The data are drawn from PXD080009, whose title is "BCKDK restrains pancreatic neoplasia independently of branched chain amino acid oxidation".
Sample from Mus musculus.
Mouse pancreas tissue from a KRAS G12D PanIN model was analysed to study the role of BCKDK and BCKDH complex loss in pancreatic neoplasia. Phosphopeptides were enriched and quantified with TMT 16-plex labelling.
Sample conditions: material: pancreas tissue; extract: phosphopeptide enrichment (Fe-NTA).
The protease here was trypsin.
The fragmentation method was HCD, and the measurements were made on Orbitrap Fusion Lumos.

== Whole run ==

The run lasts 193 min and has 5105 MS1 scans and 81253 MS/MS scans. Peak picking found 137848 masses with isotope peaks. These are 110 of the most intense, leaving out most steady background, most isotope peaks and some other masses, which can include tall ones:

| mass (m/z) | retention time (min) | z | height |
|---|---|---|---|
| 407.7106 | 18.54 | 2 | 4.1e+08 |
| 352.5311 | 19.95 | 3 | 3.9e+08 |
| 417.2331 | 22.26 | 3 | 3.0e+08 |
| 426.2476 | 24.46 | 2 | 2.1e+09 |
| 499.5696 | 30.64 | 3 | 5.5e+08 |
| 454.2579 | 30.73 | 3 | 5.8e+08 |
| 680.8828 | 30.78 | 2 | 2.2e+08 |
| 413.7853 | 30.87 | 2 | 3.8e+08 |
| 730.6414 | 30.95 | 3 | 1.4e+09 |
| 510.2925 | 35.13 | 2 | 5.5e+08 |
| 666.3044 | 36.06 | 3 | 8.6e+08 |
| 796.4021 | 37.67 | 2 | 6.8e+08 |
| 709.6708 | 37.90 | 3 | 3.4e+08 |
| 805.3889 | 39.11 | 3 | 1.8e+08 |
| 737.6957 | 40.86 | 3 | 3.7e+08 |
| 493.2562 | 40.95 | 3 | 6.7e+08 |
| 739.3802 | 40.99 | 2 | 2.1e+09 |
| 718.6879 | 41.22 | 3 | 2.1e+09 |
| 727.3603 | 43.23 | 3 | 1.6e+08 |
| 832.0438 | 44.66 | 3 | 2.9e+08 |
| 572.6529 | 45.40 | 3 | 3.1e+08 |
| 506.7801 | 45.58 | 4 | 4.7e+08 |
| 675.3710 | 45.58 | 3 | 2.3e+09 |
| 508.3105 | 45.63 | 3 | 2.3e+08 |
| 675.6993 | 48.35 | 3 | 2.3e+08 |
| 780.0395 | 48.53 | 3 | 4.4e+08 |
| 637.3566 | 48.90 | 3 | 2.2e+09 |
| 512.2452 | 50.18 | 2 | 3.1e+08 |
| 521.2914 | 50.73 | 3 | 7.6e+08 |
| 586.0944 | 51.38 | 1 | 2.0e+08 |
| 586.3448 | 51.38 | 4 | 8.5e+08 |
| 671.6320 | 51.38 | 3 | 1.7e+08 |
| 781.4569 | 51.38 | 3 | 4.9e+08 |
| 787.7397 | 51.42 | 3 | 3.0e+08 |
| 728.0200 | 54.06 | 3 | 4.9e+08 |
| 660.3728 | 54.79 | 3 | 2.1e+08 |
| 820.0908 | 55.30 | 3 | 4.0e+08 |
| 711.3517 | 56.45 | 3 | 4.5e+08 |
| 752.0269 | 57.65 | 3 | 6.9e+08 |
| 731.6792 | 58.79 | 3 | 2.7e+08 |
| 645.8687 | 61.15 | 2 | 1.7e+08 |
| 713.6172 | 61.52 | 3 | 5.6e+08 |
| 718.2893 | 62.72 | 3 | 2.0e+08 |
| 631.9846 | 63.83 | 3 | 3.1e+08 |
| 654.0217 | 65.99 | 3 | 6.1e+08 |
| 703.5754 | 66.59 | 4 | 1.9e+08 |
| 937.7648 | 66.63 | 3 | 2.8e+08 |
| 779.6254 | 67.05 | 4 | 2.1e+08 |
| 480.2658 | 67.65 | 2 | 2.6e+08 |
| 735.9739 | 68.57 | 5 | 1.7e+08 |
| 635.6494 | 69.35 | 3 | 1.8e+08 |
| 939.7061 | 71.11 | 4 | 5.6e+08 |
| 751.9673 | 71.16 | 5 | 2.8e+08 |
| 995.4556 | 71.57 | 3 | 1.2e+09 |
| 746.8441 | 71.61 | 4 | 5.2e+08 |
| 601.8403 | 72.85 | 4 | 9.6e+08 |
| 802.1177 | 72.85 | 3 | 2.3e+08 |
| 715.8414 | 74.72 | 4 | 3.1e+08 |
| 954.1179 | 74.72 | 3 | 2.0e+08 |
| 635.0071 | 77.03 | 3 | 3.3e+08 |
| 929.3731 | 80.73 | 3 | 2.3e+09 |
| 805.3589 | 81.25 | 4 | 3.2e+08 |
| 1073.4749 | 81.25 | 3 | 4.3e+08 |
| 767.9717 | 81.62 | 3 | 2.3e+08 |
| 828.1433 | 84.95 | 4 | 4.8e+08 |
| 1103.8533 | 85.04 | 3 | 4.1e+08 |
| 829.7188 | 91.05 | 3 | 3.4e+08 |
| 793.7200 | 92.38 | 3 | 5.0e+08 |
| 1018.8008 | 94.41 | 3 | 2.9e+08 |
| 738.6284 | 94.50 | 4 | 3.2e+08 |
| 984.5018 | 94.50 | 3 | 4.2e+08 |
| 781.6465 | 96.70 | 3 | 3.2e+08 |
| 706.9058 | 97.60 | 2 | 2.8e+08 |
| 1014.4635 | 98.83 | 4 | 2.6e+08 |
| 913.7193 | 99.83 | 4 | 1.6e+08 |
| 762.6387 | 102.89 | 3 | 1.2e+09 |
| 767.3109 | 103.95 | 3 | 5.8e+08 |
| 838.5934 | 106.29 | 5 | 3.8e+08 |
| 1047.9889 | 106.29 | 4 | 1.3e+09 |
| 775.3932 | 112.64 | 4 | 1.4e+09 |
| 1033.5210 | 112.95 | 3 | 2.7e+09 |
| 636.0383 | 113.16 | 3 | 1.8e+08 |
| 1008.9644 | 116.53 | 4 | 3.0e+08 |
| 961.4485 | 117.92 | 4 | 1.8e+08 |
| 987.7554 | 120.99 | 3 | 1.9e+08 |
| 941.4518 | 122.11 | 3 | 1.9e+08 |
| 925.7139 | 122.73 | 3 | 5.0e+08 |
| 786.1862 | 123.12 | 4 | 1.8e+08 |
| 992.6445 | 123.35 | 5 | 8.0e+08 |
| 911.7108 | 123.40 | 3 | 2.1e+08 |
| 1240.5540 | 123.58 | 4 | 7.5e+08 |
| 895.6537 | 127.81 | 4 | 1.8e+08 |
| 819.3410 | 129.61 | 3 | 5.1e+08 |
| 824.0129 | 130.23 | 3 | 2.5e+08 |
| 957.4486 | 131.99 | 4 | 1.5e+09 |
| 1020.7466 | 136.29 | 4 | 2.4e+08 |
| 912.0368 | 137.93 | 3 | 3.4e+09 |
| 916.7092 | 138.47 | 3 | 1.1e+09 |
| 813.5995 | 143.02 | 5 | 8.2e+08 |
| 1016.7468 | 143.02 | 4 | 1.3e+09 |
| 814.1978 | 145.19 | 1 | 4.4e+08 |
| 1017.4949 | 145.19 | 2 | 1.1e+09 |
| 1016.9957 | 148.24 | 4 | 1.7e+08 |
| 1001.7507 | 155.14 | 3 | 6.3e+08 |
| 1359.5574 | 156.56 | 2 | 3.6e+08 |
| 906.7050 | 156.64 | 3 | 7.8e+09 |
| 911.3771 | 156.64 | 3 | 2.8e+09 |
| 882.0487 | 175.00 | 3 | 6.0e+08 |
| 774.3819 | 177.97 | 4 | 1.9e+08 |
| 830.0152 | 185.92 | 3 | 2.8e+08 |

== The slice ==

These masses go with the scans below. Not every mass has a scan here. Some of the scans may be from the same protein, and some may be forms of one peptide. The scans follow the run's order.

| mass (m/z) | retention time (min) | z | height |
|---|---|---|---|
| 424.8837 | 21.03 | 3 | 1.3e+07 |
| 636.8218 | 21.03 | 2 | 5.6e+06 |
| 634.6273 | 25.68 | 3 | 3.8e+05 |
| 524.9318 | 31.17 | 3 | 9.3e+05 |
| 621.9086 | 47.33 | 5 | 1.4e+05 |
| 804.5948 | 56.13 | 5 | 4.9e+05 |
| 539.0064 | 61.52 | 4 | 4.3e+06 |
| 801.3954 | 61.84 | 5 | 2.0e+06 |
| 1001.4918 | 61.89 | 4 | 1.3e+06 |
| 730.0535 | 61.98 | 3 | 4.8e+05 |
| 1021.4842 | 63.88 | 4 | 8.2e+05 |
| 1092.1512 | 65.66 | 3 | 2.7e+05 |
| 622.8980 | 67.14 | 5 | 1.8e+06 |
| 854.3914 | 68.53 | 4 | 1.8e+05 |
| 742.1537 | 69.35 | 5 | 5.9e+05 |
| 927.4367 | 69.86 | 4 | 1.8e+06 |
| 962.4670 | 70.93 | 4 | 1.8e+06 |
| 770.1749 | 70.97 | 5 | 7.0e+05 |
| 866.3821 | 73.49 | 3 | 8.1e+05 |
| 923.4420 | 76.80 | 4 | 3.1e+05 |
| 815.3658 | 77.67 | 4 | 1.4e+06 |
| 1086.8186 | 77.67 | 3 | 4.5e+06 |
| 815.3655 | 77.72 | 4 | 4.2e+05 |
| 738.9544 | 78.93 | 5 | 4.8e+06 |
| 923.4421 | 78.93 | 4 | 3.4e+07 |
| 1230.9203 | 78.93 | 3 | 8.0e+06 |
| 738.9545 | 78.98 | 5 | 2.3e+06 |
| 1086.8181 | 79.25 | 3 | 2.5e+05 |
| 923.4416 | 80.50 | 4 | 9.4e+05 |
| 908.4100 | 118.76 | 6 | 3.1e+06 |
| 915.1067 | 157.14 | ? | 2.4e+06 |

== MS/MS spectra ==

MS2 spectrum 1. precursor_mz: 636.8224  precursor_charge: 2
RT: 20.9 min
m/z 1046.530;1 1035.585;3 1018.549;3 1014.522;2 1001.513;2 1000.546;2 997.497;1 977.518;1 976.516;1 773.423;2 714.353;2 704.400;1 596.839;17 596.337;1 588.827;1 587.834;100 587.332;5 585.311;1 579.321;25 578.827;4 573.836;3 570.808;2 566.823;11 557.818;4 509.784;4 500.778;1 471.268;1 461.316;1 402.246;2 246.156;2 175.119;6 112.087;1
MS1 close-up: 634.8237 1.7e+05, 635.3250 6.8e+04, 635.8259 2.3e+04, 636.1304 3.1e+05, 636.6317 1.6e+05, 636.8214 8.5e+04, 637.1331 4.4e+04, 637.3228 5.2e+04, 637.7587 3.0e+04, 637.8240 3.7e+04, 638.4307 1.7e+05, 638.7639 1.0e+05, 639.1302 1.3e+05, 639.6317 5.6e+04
Call: (tmtpro)-RENS(ph)VQR
ID confidence: 0.99
Assignments: 587.834 [precursor-H3PO4++]; 175.119 [y1]; 714.353 [y6-H3PO4]; 1000.546 [b6-H3PO4]; 773.423 [b4-H3PO4]; 402.246 [y3]; 112.087 [Imm-R-NH3]; 585.311 [y5-H3PO4]; 704.400 [b3]; 461.316 [b1]; 471.268 [y4-H3PO4]; 500.778 [b6-H3PO4++]

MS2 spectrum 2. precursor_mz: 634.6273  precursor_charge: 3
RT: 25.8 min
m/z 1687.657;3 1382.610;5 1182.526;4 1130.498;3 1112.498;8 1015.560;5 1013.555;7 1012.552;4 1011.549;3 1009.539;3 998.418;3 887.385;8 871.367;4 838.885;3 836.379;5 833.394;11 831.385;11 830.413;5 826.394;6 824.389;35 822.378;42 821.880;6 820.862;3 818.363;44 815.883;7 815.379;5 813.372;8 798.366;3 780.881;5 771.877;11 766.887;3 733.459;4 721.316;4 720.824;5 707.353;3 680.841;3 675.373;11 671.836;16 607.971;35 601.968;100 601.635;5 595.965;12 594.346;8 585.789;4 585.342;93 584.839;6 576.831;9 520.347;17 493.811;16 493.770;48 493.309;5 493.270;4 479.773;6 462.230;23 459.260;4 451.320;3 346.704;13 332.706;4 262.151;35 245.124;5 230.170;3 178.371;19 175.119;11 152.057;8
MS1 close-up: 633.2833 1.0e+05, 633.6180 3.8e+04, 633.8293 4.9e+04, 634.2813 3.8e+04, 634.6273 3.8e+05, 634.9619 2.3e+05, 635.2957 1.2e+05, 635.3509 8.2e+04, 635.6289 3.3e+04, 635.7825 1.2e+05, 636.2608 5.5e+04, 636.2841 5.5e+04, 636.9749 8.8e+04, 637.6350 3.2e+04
Call: (tmtpro)-SGSRPQS(ph)PSGDAESR
ID confidence: 0.99
Assignments: 601.968 [precursor-H3PO4+++]; 493.770 [b7-H3PO4++]; 818.363 [y8]; 262.151 [y2]; 462.230 [y4]; 671.836 [b11-H3PO4++]; 346.704 [b4++]; 175.119 [y1]; 771.877 [b13-H3PO4++]; 675.373 [b4-NH3]; 887.385 [y9-H3PO4]; 1112.498 [y11-H3PO4]; 245.124 [y2-NH3]; 720.824 [b11++]; 721.316 [y7]; 459.260 [b6++]; 820.862 [b13++]; 707.353 [b12-H3PO4++]

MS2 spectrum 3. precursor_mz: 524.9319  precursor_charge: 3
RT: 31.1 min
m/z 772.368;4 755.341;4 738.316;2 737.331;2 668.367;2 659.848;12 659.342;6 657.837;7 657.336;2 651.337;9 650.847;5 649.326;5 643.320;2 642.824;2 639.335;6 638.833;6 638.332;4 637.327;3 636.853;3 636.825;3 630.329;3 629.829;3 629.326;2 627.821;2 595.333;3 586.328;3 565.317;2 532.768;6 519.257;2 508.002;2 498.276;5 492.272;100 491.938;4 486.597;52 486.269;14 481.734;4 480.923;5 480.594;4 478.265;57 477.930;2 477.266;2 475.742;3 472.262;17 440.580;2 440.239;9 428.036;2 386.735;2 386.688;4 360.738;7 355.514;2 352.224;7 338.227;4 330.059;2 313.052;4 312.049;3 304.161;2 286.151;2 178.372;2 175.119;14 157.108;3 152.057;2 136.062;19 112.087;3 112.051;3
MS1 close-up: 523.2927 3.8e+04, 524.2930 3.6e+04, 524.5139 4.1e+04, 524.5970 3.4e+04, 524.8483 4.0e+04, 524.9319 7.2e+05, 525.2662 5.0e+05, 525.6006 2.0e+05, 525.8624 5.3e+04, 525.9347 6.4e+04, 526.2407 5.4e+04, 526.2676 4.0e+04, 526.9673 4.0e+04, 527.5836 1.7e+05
Call: (tmtpro)-RLES(ph)NERER
ID confidence: 0.99
Assignments: 492.272 [precursor-H3PO4+++]; 175.119 [y1]; 352.224 [b3++]; 650.847 [b8-H3PO4++]; 386.688 [y6-H3PO4++]; 772.368 [y6-H3PO4]; 157.108 [y1-H2O]; 112.087 [Imm-R-NH3]; 586.328 [b7-H3PO4++]; 304.161 [y2]; 519.257 [precursor-NH3+++]; 286.151 [y2-H2O]; 386.735 [b4-H3PO4++]

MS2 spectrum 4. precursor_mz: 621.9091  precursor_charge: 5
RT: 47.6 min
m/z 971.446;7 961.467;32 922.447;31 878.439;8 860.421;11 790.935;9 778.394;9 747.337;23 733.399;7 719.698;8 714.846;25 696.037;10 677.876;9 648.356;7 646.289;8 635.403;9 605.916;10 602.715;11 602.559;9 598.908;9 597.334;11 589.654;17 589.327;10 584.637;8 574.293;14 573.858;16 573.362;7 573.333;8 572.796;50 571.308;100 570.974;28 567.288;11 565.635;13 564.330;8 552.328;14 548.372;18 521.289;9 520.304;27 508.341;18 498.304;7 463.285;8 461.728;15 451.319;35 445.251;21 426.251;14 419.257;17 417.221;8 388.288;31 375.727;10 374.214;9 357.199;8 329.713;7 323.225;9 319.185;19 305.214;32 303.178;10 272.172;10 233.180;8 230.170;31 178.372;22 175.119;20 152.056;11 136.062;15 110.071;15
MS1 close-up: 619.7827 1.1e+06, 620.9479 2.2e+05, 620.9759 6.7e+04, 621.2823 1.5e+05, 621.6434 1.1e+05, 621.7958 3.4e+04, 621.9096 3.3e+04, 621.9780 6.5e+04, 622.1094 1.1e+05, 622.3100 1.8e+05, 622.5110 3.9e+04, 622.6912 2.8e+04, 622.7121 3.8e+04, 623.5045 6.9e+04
Call: (tmtpro)-ASGPEAC(cam)RPES(ph)PQK(tmtpro)PGGHEAAGAR
ID confidence: 0.90
Assignments: 305.214 [whole tag]; 922.447 [y10]; 520.304 [b3]; 714.846 [b11-H3PO4++]; 445.251 [y5]; 175.119 [y1]; 110.071 [Imm-H]; 461.728 [y10++]; 574.293 [y6]; 567.288 [b8++]; 303.178 [y3]; 374.214 [y4]; 677.876 [y11++]; 463.285 [b2]; 733.399 [y12-NH3++]

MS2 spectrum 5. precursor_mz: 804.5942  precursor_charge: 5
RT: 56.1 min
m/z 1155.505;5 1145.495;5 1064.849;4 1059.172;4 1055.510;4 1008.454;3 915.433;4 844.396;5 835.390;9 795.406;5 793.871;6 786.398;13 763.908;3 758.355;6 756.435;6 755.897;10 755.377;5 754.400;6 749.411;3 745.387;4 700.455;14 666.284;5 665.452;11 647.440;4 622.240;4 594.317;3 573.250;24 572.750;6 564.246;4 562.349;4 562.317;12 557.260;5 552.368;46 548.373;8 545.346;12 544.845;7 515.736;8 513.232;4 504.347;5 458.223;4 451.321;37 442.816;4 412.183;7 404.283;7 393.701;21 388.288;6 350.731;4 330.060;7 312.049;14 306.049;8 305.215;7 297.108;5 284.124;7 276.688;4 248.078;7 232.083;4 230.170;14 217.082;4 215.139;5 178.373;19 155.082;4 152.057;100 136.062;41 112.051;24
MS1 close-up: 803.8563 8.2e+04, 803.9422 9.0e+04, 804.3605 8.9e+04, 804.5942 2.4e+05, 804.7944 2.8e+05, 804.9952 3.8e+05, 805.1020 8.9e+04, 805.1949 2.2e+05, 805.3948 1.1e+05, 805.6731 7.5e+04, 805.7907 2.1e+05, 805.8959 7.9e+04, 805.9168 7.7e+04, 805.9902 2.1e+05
Call: (tmtpro)-RRT(ph)PM(ox)QDTEATPGEQTPDRPQSGSGGSELTK(tmtpro)
ID confidence: 0.90
Assignments: 552.368 [y2]; 451.321 [y1]; 700.455 [b3-H3PO4]; 665.452 [y3]; 835.390 [b11-H2O++]; 412.183 [PGEQ internal]; 284.124 [PGE internal]; 305.215 [whole tag]; 758.355 [b9++]; 793.871 [b10++]; 844.396 [b11++]; 795.406 [b11-H3PO4++]; 513.232 [PGEQT internal]; 647.440 [y3-H2O]; 276.688 [y2++]; 350.731 [b3-H3PO4++]; 594.317 [b7-H3PO4++]

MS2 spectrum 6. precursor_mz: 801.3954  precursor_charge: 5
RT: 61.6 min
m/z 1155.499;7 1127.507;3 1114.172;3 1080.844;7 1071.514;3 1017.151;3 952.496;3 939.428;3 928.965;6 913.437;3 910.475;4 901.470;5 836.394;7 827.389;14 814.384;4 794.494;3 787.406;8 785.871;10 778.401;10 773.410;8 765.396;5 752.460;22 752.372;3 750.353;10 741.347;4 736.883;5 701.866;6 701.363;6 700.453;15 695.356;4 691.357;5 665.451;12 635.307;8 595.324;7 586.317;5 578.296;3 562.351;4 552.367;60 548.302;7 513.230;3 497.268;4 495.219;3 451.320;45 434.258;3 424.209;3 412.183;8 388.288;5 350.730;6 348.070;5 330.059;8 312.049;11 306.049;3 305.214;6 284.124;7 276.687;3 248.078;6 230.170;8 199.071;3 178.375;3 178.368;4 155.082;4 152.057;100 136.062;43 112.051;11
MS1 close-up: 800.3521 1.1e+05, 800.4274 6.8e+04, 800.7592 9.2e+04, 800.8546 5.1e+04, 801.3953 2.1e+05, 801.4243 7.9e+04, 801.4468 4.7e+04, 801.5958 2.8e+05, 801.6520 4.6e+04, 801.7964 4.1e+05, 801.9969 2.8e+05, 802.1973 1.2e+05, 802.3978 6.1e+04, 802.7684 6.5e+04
Compared with scan 5, this peptide measures about 15.99 Da lighter. Recurring here: scan 5's y1, y2, y2++ and y3. Moved by the same mass, divided by the ion's charge: that scan's b9++ to 750.353, b10++ to 785.871, b11++ to 836.394.
Call: (tmtpro)-RRT(ph)PMQDTEATPGEQTPDRPQSGSGGSELTK(tmtpro)
ID confidence: 0.90
Assignments: 552.367 [y2]; 451.320 [y1]; 700.453 [b3-H3PO4]; 827.389 [b11-H2O++]; 665.451 [y3]; 785.871 [b10++]; 750.353 [b9++]; 787.406 [b11-H3PO4++]; 635.307 [b7++]; 412.183 [PGEQ internal]; 836.394 [b11++]; 284.124 [PGE internal]; 350.730 [b3-H3PO4++]; 701.866 [b9-H3PO4++ isotope]; 701.363 [b9-H3PO4++]; 305.214 [whole tag]; 928.965 [b14-H3PO4++]; 736.883 [b10-H3PO4++]; 586.317 [b7-H3PO4++]; 901.470 [y15-H2O++]; 910.475 [y15++]; 741.347 [b9-H2O++]; 276.687 [y2++]; 794.494 [y4]; 513.230 [PGEQT internal]; 913.437 [b13++]

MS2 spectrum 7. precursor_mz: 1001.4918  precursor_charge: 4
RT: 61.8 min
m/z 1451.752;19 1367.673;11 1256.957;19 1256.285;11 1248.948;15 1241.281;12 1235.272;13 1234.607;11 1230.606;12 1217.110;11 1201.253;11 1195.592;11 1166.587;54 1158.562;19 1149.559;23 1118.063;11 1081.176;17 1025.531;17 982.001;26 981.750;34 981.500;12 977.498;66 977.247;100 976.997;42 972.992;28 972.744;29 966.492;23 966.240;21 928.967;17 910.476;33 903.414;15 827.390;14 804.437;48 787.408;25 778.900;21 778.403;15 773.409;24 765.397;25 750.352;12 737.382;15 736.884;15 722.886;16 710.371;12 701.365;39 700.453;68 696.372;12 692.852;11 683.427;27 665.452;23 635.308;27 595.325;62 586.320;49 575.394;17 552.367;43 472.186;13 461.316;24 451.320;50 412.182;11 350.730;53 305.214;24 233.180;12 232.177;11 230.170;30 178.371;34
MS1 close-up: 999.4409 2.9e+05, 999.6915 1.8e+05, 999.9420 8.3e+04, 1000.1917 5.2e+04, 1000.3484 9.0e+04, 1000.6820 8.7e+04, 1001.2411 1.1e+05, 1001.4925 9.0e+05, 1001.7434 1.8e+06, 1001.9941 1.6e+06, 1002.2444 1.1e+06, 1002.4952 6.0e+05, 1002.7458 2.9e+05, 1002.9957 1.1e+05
Same neutral mass as scan 6, in a different charge state and at about the same time. The peaks in common include scan 6's b7++, b9++, y1, y2, y3 and y15++.
Call: (tmtpro)-RRT(ph)PMQDTEATPGEQTPDRPQSGSGGSELTK(tmtpro)
ID confidence: 0.90
Assignments: 977.247 [precursor-H3PO4++++ isotope]; 700.453 [b3-H3PO4]; 977.498 [precursor-H3PO4++++ 2nd isotope]; 1166.587 [y20++]; 350.730 [b3-H3PO4++]; 451.320 [y1]; 586.320 [b7-H3PO4++]; 804.437 [y13++]; 552.367 [y2]; 976.997 [precursor-H3PO4++++]; 701.365 [b9-H3PO4++]; 910.476 [y15++]; 635.308 [b7++]; 787.408 [b11-H3PO4++]; 461.316 [b1]; 305.214 [whole tag]; 665.452 [y3]; 1149.559 [b18-H3PO4++]; 1451.752 [y12]; 928.967 [b14-H3PO4++]; 737.382 [b10-H3PO4++ isotope]; 736.884 [b10-H3PO4++]; 827.390 [b11-H2O++]; 472.186 [PMQD internal]; 750.352 [b9++]; 1118.063 [y19++]; 412.182 [PGEQ internal]; 1367.673 [y24++]; 1217.110 [y21++]

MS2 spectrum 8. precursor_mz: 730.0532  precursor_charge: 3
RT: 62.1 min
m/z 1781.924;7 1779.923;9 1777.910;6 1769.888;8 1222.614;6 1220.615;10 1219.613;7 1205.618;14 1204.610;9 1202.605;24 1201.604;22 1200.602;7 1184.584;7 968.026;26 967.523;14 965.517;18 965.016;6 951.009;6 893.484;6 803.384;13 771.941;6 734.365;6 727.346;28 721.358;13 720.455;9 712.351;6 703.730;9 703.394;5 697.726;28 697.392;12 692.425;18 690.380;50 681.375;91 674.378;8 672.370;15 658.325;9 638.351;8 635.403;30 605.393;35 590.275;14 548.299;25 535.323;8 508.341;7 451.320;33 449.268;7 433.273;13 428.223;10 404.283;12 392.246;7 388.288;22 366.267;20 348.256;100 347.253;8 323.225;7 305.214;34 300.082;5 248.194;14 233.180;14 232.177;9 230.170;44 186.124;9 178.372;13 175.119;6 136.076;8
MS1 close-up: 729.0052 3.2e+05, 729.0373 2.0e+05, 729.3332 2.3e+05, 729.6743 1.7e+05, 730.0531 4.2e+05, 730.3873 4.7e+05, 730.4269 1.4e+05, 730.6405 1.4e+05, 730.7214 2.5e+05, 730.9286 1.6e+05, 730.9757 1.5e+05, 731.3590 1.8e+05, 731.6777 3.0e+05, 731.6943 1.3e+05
Call: (tmtpro)-QDGES(ph)YK(tmtpro)SPGK(tmtpro)
ID confidence: 0.95
Assignments: 605.393 [y3]; 305.214 [whole tag]; 451.320 [y1]; 697.726 [precursor-H3PO4+++ isotope]; 548.299 [b2]; 692.425 [y4]; 433.273 [b1]; 803.384 [b5-H3PO4]; 697.392 [precursor-H3PO4+++]; 136.076 [Imm-Y]; 508.341 [y2]; 734.365 [b4]; 771.941 [y9-H3PO4++]

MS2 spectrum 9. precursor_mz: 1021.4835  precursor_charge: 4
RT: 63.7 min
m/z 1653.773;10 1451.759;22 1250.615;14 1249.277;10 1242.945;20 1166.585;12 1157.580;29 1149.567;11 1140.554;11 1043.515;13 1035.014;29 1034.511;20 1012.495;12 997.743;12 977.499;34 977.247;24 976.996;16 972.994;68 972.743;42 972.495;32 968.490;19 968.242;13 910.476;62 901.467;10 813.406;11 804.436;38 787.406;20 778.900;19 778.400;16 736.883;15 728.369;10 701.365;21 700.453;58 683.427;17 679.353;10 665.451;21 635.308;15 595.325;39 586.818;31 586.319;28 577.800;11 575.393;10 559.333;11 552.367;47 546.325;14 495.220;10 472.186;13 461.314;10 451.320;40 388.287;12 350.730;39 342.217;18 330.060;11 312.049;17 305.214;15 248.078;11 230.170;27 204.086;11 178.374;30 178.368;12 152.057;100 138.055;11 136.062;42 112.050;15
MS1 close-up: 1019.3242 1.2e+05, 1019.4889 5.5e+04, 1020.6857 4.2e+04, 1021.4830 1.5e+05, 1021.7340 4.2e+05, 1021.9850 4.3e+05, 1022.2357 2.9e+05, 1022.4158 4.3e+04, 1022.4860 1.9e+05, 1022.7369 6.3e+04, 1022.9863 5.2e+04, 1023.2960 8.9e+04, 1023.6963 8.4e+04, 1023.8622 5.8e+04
Call: (tmtpro)-RRT(ph)PMQDTEATPGEQTPDRPQS(ph)GSGGSELTK(tmtpro)
ID confidence: 0.25
Next best: (tmtpro)-RRT(ph)PMQDTEATPGEQTPDRPQSGSGGS(ph)ELTK(tmtpro), probability 0.25; (tmtpro)-RRT(ph)PMQDTEATPGEQT(ph)PDRPQSGSGGSELTK(tmtpro), probability 0.20; (tmtpro)-RRT(ph)PMQDTEATPGEQTPDRPQSGS(ph)GGSELTK(tmtpro), probability 0.20
The doubt is over which residue is modified.
Assignments for the first candidate: 700.453 [b3-H3PO4]; 552.367 [y2]; 451.320 [y1]; 350.730 [b3-H3PO4++]; 586.818 [b7-H3PO4++ isotope]; 1157.580 [y20-H3PO4++]; 586.319 [b7-H3PO4++]; 665.451 [y3]; 701.365 [b9-H3PO4++]; 787.406 [b11-H3PO4++]; 635.308 [b7++]; 736.883 [b10-H3PO4++]; 305.214 [whole tag]; 1043.515 [b16-H3PO4++]; 472.186 [PMQD internal]; 1149.567 [b18-H3PO4++]; 1653.773 [b11-H2O]; 461.314 [b1]; 901.467 [y15-H3PO4++]

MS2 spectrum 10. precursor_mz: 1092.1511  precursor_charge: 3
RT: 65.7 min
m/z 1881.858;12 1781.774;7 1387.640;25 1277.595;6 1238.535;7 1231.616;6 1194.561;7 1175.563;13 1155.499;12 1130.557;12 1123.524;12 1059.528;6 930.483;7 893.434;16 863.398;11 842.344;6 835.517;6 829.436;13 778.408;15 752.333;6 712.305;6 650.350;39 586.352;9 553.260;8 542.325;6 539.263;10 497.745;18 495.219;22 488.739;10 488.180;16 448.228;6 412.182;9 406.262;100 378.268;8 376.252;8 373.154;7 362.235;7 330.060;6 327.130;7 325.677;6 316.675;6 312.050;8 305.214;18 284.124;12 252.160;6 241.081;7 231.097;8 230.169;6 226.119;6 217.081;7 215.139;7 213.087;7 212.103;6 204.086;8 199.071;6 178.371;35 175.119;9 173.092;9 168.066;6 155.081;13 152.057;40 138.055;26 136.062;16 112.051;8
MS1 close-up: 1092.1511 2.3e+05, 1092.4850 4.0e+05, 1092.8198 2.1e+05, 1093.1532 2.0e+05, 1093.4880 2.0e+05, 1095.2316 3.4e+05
Call: (tmtpro)-TPM(ox)QDTEAT(ph)PGEQTPDRPQSGSGGSELT
ID confidence: 0.65
Next best: (tmtpro)-TPM(ox)QDTEATPGEQT(ph)PDRPQSGSGGSELT, probability 0.15; (tmtpro)-TP(ox)MQDTEAT(ph)PGEQTPDRPQSGSGGSELT, probability 0.10
The doubt is over which residue is modified.
Assignments for the first candidate: 406.262 [b1]; 650.350 [b3]; 1387.640 [y14]; 305.214 [whole tag]; 893.434 [b5]; 488.180 [PM(ox)QD internal]; 778.408 [b4]; 1175.563 [y12]; 829.436 [b5-CH4SO]; 1130.557 [b8-CH4SO]; 284.124 [PGE internal]; 1123.524 [b7]; 1881.858 [y19-H2O]; 412.182 [PGEQ internal]; 586.352 [b3-CH4SO]; 378.268 [a1]; 215.139 [y2-H2O]; 373.154 [PM(ox)Q internal]; 930.483 [b6-CH4SO]; 1194.561 [b8]; 1277.595 [b9-H3PO4]; 1059.528 [b7-CH4SO]

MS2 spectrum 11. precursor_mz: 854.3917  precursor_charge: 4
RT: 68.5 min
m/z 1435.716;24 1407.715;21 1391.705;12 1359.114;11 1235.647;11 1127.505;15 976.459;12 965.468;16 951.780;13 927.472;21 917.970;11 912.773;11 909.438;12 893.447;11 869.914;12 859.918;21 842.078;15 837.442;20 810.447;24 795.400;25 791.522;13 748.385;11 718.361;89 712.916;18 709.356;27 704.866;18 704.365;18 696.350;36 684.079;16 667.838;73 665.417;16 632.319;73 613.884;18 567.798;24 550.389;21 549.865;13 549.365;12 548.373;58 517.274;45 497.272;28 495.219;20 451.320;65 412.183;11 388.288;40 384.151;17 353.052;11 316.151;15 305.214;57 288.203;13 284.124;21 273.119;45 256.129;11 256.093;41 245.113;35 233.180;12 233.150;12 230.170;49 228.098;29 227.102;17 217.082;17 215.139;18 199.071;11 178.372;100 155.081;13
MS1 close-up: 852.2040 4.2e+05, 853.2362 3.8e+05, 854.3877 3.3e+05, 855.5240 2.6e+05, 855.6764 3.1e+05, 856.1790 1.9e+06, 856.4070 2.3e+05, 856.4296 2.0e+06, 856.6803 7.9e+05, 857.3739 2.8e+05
Call: (tmtpro)-RTPMQDTEATPGEQT(ph)PDRPQSGSGGSELT
ID confidence: 0.55
Next best: (tmtpro)-RTPMQDTEATPGEQTPDRPQSGSGGS(ph)ELT, probability 0.10; (tmtpro)-RTPMQDTEATPGEQTPDRPQSGS(ph)GGSELT, probability 0.10; (tmtpro)-RTPMQDTEATPGEQTPDRPQS(ph)GSGGSELT, probability 0.10
The doubt is over which residue is modified.
Assignments for the first candidate: 718.361 [b10++]; 667.838 [b9++]; 632.319 [b8++]; 305.214 [whole tag]; 273.119 [QSG internal]; 517.274 [b6++]; 709.356 [b10-H2O++]; 795.400 [b12++]; 1435.716 [b10]; 567.798 [b7++]; 284.124 [PGE internal]; 859.918 [b13++]; 1407.715 [a10]; 215.139 [y2-H2O]; 965.468 [b15-H3PO4++]; 233.150 [y2]; 412.183 [PGEQ internal]; 256.129 [TPG internal]

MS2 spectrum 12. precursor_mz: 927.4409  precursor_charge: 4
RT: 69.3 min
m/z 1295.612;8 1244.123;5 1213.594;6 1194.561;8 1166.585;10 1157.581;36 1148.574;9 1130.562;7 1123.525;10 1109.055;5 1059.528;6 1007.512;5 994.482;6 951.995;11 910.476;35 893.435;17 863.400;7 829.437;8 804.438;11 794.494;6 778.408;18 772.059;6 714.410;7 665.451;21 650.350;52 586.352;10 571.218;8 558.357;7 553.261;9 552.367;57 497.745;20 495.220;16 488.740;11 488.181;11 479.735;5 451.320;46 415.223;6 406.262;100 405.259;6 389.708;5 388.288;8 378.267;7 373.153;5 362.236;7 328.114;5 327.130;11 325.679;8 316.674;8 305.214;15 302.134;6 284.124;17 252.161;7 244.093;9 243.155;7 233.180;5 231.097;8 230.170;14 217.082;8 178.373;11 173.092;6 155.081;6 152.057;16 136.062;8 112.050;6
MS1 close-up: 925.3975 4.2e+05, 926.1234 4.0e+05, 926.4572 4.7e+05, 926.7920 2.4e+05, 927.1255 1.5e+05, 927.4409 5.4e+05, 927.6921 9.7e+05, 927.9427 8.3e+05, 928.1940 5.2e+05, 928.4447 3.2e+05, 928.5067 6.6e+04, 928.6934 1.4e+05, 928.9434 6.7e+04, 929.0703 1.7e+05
Against scan 5, the neutral mass is about 312.20 Da lighter. The peaks in common include scan 5's y1, y2 and y3.
Call: (tmtpro)-TPM(ox)QDTEATPGEQT(ph)PDRPQSGSGGSELTK(tmtpro)
ID confidence: 0.98
Assignments: 406.262 [b1]; 552.367 [y2]; 650.350 [b3]; 451.320 [y1]; 1157.581 [y20-H3PO4++]; 910.476 [y15++]; 665.451 [y3]; 778.408 [b4]; 284.124 [PGE internal]; 893.435 [b5]; 305.214 [whole tag]; 488.181 [PM(ox)QD internal]; 951.995 [y16-H3PO4++]; 804.438 [y13++]; 1123.525 [b7]; 586.352 [b3-CH4SO]; 244.093 [QD internal]; 217.082 [DT internal]; 231.097 [TE internal]; 1194.561 [b8]; 1295.612 [b9]; 829.437 [b5-CH4SO]; 714.410 [b4-CH4SO]; 1130.562 [b8-CH4SO]; 378.267 [a1]; 155.081 [PG internal]; 1059.528 [b7-CH4SO]; 302.134 [TEA internal]; 994.482 [b6]; 794.494 [y4]; 173.092 [AT internal]; 373.153 [PM(ox)Q internal]; 1109.055 [y19-H3PO4++]

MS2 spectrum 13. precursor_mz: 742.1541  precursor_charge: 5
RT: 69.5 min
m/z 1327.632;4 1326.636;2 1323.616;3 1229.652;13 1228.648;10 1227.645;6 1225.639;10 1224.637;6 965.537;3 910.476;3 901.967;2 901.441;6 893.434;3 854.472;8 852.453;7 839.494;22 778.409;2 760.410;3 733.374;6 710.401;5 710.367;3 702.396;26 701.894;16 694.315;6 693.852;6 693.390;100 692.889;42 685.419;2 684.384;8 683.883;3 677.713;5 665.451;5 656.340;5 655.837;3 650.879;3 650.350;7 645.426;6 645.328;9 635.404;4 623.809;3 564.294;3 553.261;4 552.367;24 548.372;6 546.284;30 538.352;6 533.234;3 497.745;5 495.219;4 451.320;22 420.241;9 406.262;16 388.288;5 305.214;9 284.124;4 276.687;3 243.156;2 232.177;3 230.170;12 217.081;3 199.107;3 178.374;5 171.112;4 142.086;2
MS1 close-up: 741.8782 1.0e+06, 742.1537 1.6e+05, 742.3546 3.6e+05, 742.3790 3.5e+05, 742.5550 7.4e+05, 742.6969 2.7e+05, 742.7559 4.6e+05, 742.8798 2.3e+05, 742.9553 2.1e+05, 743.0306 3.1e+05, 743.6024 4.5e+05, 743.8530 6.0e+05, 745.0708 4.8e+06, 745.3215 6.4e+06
Call: (tmtpro)-TPM(ox)QDTEAT(ph)PGEQTPDRPQSGSGGSELTK(tmtpro)
ID confidence: 0.35
Next best: (tmtpro)-TPM(ox)QDT(ph)EATPGEQTPDRPQSGSGGSELTK(tmtpro), probability 0.30; (tmtpro)-TPM(ox)QDTEATPGEQT(ph)PDRPQSGSGGSELTK(tmtpro), probability 0.20
The doubt is over which residue is modified.
Assignments for the first candidate: 552.367 [y2]; 451.320 [y1]; 406.262 [b1]; 305.214 [whole tag]; 650.350 [b3]; 665.451 [y3]; 910.476 [y15++]; 276.687 [y2++]; 893.434 [b5]; 901.967 [y15-NH3++]; 778.409 [b4]

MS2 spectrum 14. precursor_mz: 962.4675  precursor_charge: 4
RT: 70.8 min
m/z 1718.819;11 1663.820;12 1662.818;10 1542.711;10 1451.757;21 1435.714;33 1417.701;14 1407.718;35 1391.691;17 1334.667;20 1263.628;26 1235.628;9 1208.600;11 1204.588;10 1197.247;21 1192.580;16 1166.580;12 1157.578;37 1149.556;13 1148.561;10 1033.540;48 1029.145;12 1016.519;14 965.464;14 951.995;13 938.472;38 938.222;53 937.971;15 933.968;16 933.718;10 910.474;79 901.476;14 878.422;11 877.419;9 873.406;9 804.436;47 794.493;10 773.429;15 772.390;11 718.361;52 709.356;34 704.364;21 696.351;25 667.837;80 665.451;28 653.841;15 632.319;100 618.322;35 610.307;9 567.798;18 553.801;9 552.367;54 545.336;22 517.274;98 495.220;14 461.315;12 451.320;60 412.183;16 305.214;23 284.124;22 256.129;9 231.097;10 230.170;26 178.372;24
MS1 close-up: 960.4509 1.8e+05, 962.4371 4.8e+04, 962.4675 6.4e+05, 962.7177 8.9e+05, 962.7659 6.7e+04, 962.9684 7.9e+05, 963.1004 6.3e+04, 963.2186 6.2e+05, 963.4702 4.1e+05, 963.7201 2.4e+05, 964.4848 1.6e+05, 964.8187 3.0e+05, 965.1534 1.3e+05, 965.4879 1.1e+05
Compared with scan 7, the neutral mass is about 156.10 Da lighter. Recurring here: that scan's b1, y1, y2, y3, y12, y13++ and y15++.
Call: (tmtpro)-RTPMQDTEATPGEQT(ph)PDRPQSGSGGSELTK(tmtpro)
ID confidence: 0.99
Assignments: 632.319 [b8++]; 517.274 [b6++]; 667.837 [b9++]; 910.474 [y15++]; 451.320 [y1]; 552.367 [y2]; 938.222 [precursor-H3PO4++++ isotope]; 718.361 [b10++]; 1033.540 [b6]; 804.436 [y13++]; 938.472 [precursor-H3PO4++++ 2nd isotope]; 1157.578 [y20-H3PO4++]; 1407.718 [a10]; 709.356 [b10-H2O++]; 1435.714 [b10]; 665.451 [y3]; 1263.628 [b8]; 305.214 [whole tag]; 545.336 [b2-NH3]; 284.124 [PGE internal]; 1451.757 [y12]; 1334.667 [b9]; 567.798 [b7++]; 412.183 [PGEQ internal]; 773.429 [b4-NH3]; 937.971 [precursor-H3PO4++++]; 965.464 [b15-H3PO4++]; 1417.701 [b10-H2O]; 1016.519 [b6-NH3]; 1149.556 [b18-H3PO4++]; 951.995 [y16-H3PO4++]; 461.315 [b1]; 1718.819 [b13]; 1542.711 [b27-H3PO4++]; 231.097 [TE internal]; 794.493 [y4]; 1235.628 [a8]; 256.129 [TPG internal]

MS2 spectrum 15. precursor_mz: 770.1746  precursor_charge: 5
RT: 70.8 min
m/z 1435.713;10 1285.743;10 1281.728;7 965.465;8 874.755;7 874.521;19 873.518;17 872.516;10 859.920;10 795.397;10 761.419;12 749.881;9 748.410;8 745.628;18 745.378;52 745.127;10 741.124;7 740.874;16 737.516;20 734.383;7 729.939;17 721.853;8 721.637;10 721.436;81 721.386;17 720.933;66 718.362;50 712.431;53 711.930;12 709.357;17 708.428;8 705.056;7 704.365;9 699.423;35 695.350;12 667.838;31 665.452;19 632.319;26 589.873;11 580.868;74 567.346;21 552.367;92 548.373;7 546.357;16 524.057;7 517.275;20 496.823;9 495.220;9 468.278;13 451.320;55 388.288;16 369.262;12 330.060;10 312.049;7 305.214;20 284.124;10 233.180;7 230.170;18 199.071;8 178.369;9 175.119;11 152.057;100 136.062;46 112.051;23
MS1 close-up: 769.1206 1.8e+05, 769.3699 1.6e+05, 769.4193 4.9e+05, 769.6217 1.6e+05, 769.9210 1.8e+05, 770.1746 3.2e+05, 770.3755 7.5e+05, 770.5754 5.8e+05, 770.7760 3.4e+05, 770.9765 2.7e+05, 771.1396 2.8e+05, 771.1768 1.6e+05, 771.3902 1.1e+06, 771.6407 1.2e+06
The same neutral mass as scan 14, in a different charge state and at about the same time. The peaks in common include that scan's b6++, b8++, b9++, b10, b10++, y1, y2 and y3.
Call: (tmtpro)-RTPMQDTEATPGEQT(ph)PDRPQSGSGGSELTK(tmtpro)
ID confidence: 0.70
Next best: (tmtpro)-RTPMQDTEATPGEQTPDRPQS(ph)GSGGSELTK(tmtpro), probability 0.05; (tmtpro)-RTPMQDTEATPGEQTPDRPQSGS(ph)GGSELTK(tmtpro), probability 0.05; (tmtpro)-RTPMQDTEATPGEQTPDRPQSGSGGS(ph)ELTK(tmtpro), probability 0.05
The doubt is over which residue is modified.
Assignments for the first candidate: 552.367 [y2]; 451.320 [y1]; 718.362 [b10++]; 667.838 [b9++]; 632.319 [b8++]; 305.214 [whole tag]; 517.275 [b6++]; 665.452 [y3]; 709.357 [b10-H2O++]; 795.397 [b12++]; 859.920 [b13++]; 1435.713 [b10]; 284.124 [PGE internal]; 965.465 [b15-H3PO4++]

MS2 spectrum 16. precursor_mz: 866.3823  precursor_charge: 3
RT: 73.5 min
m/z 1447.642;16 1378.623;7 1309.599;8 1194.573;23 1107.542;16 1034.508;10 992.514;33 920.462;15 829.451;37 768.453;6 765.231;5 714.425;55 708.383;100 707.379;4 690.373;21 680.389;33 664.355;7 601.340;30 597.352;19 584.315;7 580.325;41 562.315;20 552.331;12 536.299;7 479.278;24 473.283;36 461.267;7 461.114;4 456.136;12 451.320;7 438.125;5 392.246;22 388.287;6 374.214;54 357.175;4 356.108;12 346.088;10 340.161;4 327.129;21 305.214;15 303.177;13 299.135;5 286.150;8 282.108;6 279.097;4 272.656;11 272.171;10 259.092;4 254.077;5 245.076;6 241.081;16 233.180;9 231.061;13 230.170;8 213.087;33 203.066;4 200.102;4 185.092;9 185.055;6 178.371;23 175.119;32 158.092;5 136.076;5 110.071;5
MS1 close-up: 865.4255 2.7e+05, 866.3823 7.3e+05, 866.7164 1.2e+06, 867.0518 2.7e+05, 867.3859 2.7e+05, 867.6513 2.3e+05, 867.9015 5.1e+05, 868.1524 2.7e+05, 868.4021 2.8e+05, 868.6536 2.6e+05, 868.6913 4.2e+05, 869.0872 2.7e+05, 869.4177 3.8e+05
Call: (tmtpro)-SSTQPDNSS(ph)DSDYDLQVAQR
ID confidence: 0.70
Next best: (tmtpro)-SSTQPDNS(ph)SDSDYDLQVAQR, probability 0.25
The doubt is over which residue is modified.
Assignments for the first candidate: 708.383 [b4]; 714.425 [y6]; 374.214 [y3]; 580.325 [b3]; 829.451 [y7]; 473.283 [y4]; 992.514 [y8]; 213.087 [PD internal]; 680.389 [a4]; 175.119 [y1]; 601.340 [y5]; 479.278 [b2]; 1194.573 [y10]; 392.246 [b1]; 690.373 [b4-H2O]; 327.129 [PDN internal]; 562.315 [b3-H2O]; 1107.542 [y9]; 305.214 [whole tag]; 920.462 [b6]; 303.177 [y2]; 552.331 [a3]; 1034.508 [b7]; 185.092 [PD-CO internal]; 286.150 [y2-NH3]; 1309.599 [y11]; 461.267 [b2-H2O]; 1378.623 [y12-H3PO4]; 584.315 [y5-NH3]; 185.055 [DS-H2O internal]; 136.076 [Imm-Y]; 158.092 [y1-NH3]; 200.102 [AQ internal]; 279.097 [DY internal]; 357.175 [DLQ internal]; 203.066 [DS internal]

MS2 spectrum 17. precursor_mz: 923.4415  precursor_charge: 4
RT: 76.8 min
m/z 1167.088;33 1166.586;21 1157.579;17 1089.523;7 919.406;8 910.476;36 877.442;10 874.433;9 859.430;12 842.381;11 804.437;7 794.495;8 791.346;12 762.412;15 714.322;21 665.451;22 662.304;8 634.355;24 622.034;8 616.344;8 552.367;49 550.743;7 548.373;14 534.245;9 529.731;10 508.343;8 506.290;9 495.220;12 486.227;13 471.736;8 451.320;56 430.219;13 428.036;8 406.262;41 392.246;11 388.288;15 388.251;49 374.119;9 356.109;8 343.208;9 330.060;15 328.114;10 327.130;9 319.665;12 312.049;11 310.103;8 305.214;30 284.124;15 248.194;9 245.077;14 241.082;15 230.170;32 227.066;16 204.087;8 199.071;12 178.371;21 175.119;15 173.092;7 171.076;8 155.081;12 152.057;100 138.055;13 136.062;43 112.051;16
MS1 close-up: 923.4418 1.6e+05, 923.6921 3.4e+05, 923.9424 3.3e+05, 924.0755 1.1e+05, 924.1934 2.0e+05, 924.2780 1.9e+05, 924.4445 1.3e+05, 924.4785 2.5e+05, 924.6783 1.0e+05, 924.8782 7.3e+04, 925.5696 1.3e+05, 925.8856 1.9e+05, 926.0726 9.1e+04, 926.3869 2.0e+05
Compared with scan 12, the neutral mass is about 16.00 Da lighter. Recurring here: scan 12's y1, y2, y3, y4, y13++ and y15++.
Call: (tmtpro)-T(ph)PMQDTEATPGEQTPDRPQSGSGGSELTK(tmtpro)
ID confidence: 0.50
Next best: (tmtpro)-TPMQDT(ph)EATPGEQTPDRPQSGSGGSELTK(tmtpro), probability 0.30; (tmtpro)-TPMQDTEAT(ph)PGEQTPDRPQSGSGGSELTK(tmtpro), probability 0.05
The doubt is over which residue is modified.
Assignments for the first candidate: 451.320 [y1]; 552.367 [y2]; 910.476 [y15++]; 1167.088 [y20++ isotope]; 305.214 [whole tag]; 665.451 [y3]; 714.322 [b3]; 1166.586 [y20++]; 1157.579 [y20-H2O++]; 284.124 [PGE internal]; 486.227 [b1]; 859.430 [b5-H3PO4]; 842.381 [b4]; 616.344 [b3-H3PO4]; 794.495 [y4]; 804.437 [y13++]; 1089.523 [b7-H3PO4]

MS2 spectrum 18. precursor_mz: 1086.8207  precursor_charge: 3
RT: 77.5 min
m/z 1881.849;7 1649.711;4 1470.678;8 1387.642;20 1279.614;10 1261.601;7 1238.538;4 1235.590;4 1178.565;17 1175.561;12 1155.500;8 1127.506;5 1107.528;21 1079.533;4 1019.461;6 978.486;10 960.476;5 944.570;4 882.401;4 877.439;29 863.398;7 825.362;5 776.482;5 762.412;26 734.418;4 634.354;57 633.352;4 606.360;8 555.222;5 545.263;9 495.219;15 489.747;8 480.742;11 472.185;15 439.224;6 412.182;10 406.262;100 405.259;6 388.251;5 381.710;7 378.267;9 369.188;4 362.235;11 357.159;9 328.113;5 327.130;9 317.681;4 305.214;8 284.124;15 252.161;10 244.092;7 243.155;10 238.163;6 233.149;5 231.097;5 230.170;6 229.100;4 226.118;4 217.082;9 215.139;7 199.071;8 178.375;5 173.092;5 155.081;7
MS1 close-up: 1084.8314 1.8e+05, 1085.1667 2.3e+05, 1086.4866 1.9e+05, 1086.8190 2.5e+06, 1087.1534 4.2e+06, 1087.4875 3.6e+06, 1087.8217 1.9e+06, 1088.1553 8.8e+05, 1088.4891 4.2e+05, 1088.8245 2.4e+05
Call: (tmtpro)-TPMQDTEATPGEQT(ph)PDRPQSGSGGSELT
ID confidence: 0.90
Assignments: 406.262 [b1]; 634.354 [b3]; 877.439 [b5]; 762.412 [b4]; 1107.528 [b7]; 1387.642 [y14]; 1178.565 [b8]; 472.185 [PMQD internal]; 284.124 [PGE internal]; 1175.561 [y12]; 1279.614 [b9]; 978.486 [b6]; 412.182 [PGEQ internal]; 378.267 [a1]; 357.159 [PMQ internal]; 217.082 [DT internal]; 606.360 [a3]; 305.214 [whole tag]; 199.071 [DT-H2O internal]; 1470.678 [y15-H3PO4]; 1261.601 [b9-H2O]; 1881.849 [y19-H3PO4]; 244.092 [QD internal]; 215.139 [y2-H2O]; 155.081 [PG internal]; 1019.461 [y11]; 233.149 [y2]; 231.097 [TE internal]; 960.476 [b6-H2O]; 173.092 [AT internal]; 369.188 [PDR internal]; 1079.533 [a7]; 734.418 [a4]; 226.118 [PQ internal]; 229.100 [PM internal]

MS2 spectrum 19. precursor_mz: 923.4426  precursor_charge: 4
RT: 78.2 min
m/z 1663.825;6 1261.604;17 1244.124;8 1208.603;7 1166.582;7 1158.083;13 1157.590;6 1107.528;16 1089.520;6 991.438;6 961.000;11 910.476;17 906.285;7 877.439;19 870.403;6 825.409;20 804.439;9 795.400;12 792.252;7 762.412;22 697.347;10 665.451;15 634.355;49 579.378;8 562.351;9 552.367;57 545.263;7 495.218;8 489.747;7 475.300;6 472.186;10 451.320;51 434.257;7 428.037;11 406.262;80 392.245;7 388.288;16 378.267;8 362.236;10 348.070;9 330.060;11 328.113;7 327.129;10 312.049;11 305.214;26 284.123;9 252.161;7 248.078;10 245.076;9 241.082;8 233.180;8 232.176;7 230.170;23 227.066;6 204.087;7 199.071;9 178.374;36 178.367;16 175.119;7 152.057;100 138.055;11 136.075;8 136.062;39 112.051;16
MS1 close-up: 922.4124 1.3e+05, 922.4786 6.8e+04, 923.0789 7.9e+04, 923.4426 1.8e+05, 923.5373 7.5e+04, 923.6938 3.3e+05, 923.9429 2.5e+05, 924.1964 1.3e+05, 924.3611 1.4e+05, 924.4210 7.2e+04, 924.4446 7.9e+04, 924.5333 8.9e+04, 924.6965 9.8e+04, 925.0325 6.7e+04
Against scan 12, the neutral mass is about 15.99 Da lighter. The peaks in common include that scan's b1, y1, y2, y3, y13++ and y15++. Shifted by that mass: scan 12's b3 to 634.355, b4 to 762.412, b5 to 877.439, b7 to 1107.528.
Call: (tmtpro)-TPMQDTEAT(ph)PGEQTPDRPQSGSGGSELTK(tmtpro)
ID confidence: 0.85
Assignments: 406.262 [b1]; 552.367 [y2]; 451.320 [y1]; 634.355 [b3]; 305.214 [whole tag]; 762.412 [b4]; 877.439 [b5]; 910.476 [y15++]; 1261.604 [b9-H3PO4]; 1107.528 [b7]; 665.451 [y3]; 1158.083 [y20-NH3++]; 961.000 [y16++]; 472.186 [PMQD internal]; 284.123 [PGE internal]; 804.439 [y13++]; 378.267 [a1]; 1166.582 [y20++]; 1089.520 [b7-H2O]; 1157.590 [y20-H2O++]

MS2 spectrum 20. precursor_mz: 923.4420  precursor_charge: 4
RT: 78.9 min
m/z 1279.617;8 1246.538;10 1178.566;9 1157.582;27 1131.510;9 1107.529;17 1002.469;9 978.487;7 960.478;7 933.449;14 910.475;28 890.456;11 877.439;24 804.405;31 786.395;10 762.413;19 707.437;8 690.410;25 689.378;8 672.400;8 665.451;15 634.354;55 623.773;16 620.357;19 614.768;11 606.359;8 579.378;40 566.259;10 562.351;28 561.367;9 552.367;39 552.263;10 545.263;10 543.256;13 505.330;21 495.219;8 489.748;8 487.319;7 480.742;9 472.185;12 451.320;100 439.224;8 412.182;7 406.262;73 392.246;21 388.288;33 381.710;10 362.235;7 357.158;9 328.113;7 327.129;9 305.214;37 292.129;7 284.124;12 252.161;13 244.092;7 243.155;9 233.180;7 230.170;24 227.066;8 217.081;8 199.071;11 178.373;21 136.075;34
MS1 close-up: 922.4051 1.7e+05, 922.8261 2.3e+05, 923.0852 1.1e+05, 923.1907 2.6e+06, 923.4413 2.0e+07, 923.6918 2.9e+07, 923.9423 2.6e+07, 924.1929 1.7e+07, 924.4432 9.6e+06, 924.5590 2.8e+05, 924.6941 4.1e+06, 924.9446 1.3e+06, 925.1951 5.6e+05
Same precursor as scan 19. A modification may sit on another residue here, which would move the fragments between the two sites. The peaks in common include scan 19's b3, b4, b5, b7, y1, y2, y3 and y15++.
Call: (tmtpro)-TPMQDTEATPGEQT(ph)PDRPQSGSGGSELTK(tmtpro)
ID confidence: 0.75
Assignments: 451.320 [y1]; 406.262 [b1]; 634.354 [b3]; 552.367 [y2]; 305.214 [whole tag]; 910.475 [y15++]; 1157.582 [y20-H3PO4++]; 877.439 [b5]; 762.413 [b4]; 1107.529 [b7]; 665.451 [y3]; 284.124 [PGE internal]; 472.185 [PMQD internal]; 1178.566 [b8]; 357.158 [PMQ internal]; 1279.617 [b9]; 606.359 [a3]; 960.478 [b6-H2O]; 412.182 [PGEQ internal]; 978.487 [b6]

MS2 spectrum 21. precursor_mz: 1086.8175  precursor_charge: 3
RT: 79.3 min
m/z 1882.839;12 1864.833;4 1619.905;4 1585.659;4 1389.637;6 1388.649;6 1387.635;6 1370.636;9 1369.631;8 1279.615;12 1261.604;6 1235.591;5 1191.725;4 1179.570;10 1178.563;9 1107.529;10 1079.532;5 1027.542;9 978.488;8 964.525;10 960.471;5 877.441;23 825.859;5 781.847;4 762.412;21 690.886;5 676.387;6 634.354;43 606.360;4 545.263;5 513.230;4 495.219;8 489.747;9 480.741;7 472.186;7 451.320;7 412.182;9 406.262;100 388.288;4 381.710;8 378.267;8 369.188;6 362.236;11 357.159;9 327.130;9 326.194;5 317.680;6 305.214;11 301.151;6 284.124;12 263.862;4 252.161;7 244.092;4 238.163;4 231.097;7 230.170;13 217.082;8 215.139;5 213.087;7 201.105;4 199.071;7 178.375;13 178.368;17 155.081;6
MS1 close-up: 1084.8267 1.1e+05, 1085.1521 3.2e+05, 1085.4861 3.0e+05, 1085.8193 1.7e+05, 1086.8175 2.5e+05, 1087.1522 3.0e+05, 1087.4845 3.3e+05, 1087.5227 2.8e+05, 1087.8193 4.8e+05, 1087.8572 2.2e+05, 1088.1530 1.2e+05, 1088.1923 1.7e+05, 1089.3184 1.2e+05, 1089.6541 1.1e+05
Call: (tmtpro)-TPMQDTEATPGEQT(ph)PDRPQSGSGGSELT
ID confidence: 0.45
Next best: (tmtpro)-TPMQDTEAT(ph)PGEQTPDRPQSGSGGSELT, probability 0.15; (tmtpro)-TPMQDTEATPGEQTPDRPQSGSGGS(ph)ELT, probability 0.10; (tmtpro)-TPMQDTEATPGEQTPDRPQS(ph)GSGGSELT, probability 0.10
The doubt is over which residue is modified.
Assignments for the first candidate: 406.262 [b1]; 634.354 [b3]; 877.441 [b5]; 762.412 [b4]; 284.124 [PGE internal]; 1279.615 [b9]; 305.214 [whole tag]; 1179.570 [b8 isotope]; 1107.529 [b7]; 412.182 [PGEQ internal]; 1370.636 [y14-H2O isotope]; 1178.563 [b8]; 357.159 [PMQ internal]; 217.082 [DT internal]; 378.267 [a1]; 978.488 [b6]; 1369.631 [y14-H2O]; 472.186 [PMQD internal]; 213.087 [PD internal]; 199.071 [DT-H2O internal]; 231.097 [TE internal]; 155.081 [PG internal]; 1388.649 [y14 isotope]; 369.188 [PDR internal]; 1387.635 [y14]; 1261.604 [b9-H2O]; 1079.532 [a7]; 215.139 [y2-H2O]; 960.471 [b6-H2O]; 244.092 [QD internal]; 606.360 [a3]

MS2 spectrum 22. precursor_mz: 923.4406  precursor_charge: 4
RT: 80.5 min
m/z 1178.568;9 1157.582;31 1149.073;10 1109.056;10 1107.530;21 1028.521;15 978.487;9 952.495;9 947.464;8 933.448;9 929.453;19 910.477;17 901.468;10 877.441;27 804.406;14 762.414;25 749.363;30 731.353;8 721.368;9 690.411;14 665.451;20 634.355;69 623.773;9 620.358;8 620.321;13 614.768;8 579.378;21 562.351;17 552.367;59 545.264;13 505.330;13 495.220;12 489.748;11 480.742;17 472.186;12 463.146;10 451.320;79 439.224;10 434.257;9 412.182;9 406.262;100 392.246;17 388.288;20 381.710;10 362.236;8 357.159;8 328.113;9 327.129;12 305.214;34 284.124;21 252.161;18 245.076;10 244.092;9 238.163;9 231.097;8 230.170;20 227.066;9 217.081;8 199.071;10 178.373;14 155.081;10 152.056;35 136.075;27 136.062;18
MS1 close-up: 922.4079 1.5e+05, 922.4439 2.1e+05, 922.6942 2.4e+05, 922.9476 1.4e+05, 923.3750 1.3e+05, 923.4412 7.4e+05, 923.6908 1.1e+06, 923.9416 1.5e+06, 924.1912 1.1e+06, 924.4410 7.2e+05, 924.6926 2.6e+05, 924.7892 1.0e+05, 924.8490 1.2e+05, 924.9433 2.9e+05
Same precursor as scan 19, but 2 min later. A modification may sit on another residue here, which would move the fragments between the two sites. Recurring here: that scan's b3, b4, b5, b7, y1, y2, y3 and y15++.
Call: (tmtpro)-TPMQDTEATPGEQT(ph)PDRPQSGSGGSELTK(tmtpro)
ID confidence: 0.55
Next best: (tmtpro)-TPMQDTEATPGEQTPDRPQS(ph)GSGGSELTK(tmtpro), probability 0.10; (tmtpro)-TPMQDTEATPGEQTPDRPQSGSGGS(ph)ELTK(tmtpro), probability 0.10; (tmtpro)-TPMQDTEATPGEQTPDRPQSGS(ph)GGSELTK(tmtpro), probability 0.10
The doubt is over which residue is modified.
Assignments for the first candidate: 406.262 [b1]; 451.320 [y1]; 634.355 [b3]; 552.367 [y2]; 305.214 [whole tag]; 1157.582 [y20-H3PO4++]; 877.441 [b5]; 762.414 [b4]; 284.124 [PGE internal]; 1107.530 [b7]; 665.451 [y3]; 910.477 [y15++]; 472.186 [PMQD internal]; 199.071 [DT-H2O internal]; 901.468 [y15-H2O++]; 155.081 [PG internal]; 1109.056 [y19-H3PO4++]; 978.487 [b6]; 412.182 [PGEQ internal]; 244.092 [QD internal]; 1178.568 [b8]; 357.159 [PMQ internal]; 217.081 [DT internal]; 231.097 [TE internal]

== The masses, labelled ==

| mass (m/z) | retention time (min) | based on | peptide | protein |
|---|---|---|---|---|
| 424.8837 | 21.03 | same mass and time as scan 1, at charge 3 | (tmtpro)-RENS(ph)VQR | Bhlha15 |
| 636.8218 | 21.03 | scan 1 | (tmtpro)-RENS(ph)VQR | Bhlha15 |
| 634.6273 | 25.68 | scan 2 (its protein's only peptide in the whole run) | (tmtpro)-SGSRPQS(ph)PSGDAESR | Kbtbd11 (rests on one peptide) |
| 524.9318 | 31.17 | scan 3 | (tmtpro)-RLES(ph)NERER | Bhlha15 |
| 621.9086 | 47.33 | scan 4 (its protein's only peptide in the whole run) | (tmtpro)-ASGPEAC(cam)RPES(ph)PQK(tmtpro)PGGHEAAGAR | Ccdc88c (rests on one peptide) |
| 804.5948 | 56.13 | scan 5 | (tmtpro)-RRT(ph)PM(ox)QDTEATPGEQTPDRPQSGSGGSELTK(tmtpro) | Bhlha15 |
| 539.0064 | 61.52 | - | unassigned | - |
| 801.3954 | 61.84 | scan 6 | (tmtpro)-RRT(ph)PMQDTEATPGEQTPDRPQSGSGGSELTK(tmtpro) | Bhlha15 |
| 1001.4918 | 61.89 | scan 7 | (tmtpro)-RRT(ph)PMQDTEATPGEQTPDRPQSGSGGSELTK(tmtpro) | Bhlha15 |
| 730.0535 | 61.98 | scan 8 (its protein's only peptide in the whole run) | (tmtpro)-QDGES(ph)YK(tmtpro)SPGK(tmtpro) | Jam3 (rests on one peptide) |
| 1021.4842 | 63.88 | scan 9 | (tmtpro)-RRT(ph)PMQDTEATPGEQTPDRPQS(ph)GSGGSELTK(tmtpro) (site uncertain) | Bhlha15 |
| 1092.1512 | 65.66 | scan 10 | (tmtpro)-TPM(ox)QDTEAT(ph)PGEQTPDRPQSGSGGSELT (site uncertain) | Bhlha15 |
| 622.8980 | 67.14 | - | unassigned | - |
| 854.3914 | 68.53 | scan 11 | (tmtpro)-RTPMQDTEATPGEQT(ph)PDRPQSGSGGSELT (site uncertain) | Bhlha15 |
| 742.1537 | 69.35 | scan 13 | (tmtpro)-TPM(ox)QDTEAT(ph)PGEQTPDRPQSGSGGSELTK(tmtpro) (site uncertain) | Bhlha15 |
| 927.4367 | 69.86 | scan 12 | (tmtpro)-TPM(ox)QDTEATPGEQT(ph)PDRPQSGSGGSELTK(tmtpro) | Bhlha15 |
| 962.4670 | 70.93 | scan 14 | (tmtpro)-RTPMQDTEATPGEQT(ph)PDRPQSGSGGSELTK(tmtpro) | Bhlha15 |
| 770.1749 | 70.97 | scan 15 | (tmtpro)-RTPMQDTEATPGEQT(ph)PDRPQSGSGGSELTK(tmtpro) (site uncertain) | Bhlha15 |
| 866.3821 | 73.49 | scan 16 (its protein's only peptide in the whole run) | (tmtpro)-SSTQPDNSS(ph)DSDYDLQVAQR (site uncertain) | Cd5 (rests on one peptide) |
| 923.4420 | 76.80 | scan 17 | (tmtpro)-T(ph)PMQDTEATPGEQTPDRPQSGSGGSELTK(tmtpro) (site uncertain) | Bhlha15 |
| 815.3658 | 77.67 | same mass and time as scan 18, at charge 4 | (tmtpro)-TPMQDTEATPGEQT(ph)PDRPQSGSGGSELT | Bhlha15 |
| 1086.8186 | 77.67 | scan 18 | (tmtpro)-TPMQDTEATPGEQT(ph)PDRPQSGSGGSELT | Bhlha15 |
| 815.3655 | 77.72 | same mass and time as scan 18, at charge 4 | (tmtpro)-TPMQDTEATPGEQT(ph)PDRPQSGSGGSELT | Bhlha15 |
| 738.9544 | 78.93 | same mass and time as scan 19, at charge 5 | (tmtpro)-TPMQDTEAT(ph)PGEQTPDRPQSGSGGSELTK(tmtpro) | Bhlha15 |
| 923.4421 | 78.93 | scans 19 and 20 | (tmtpro)-TPMQDTEAT(ph)PGEQTPDRPQSGSGGSELTK(tmtpro) | Bhlha15 |
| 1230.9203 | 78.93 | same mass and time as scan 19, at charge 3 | (tmtpro)-TPMQDTEAT(ph)PGEQTPDRPQSGSGGSELTK(tmtpro) | Bhlha15 |
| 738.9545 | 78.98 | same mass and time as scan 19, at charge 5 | (tmtpro)-TPMQDTEAT(ph)PGEQTPDRPQSGSGGSELTK(tmtpro) | Bhlha15 |
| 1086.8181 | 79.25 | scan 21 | (tmtpro)-TPMQDTEATPGEQT(ph)PDRPQSGSGGSELT (only a guess) | Bhlha15, if the peptide is right |
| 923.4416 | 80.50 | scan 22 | (tmtpro)-TPMQDTEATPGEQT(ph)PDRPQSGSGGSELTK(tmtpro) (site uncertain) | Bhlha15 |
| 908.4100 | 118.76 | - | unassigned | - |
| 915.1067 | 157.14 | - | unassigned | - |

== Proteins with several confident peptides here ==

- Scans 1, 3, 5, 6, 7, 9, 10, 11, 12, 13, 14, 15, 17, 18, 19 and 22: 7 peptides of Class A basic helix-loop-helix protein 15 (Bhlha15, Q9QYC3). These scans cover residues 10-40 and 67-82 of its 197 residues. Scans 20 and 21 may belong here too.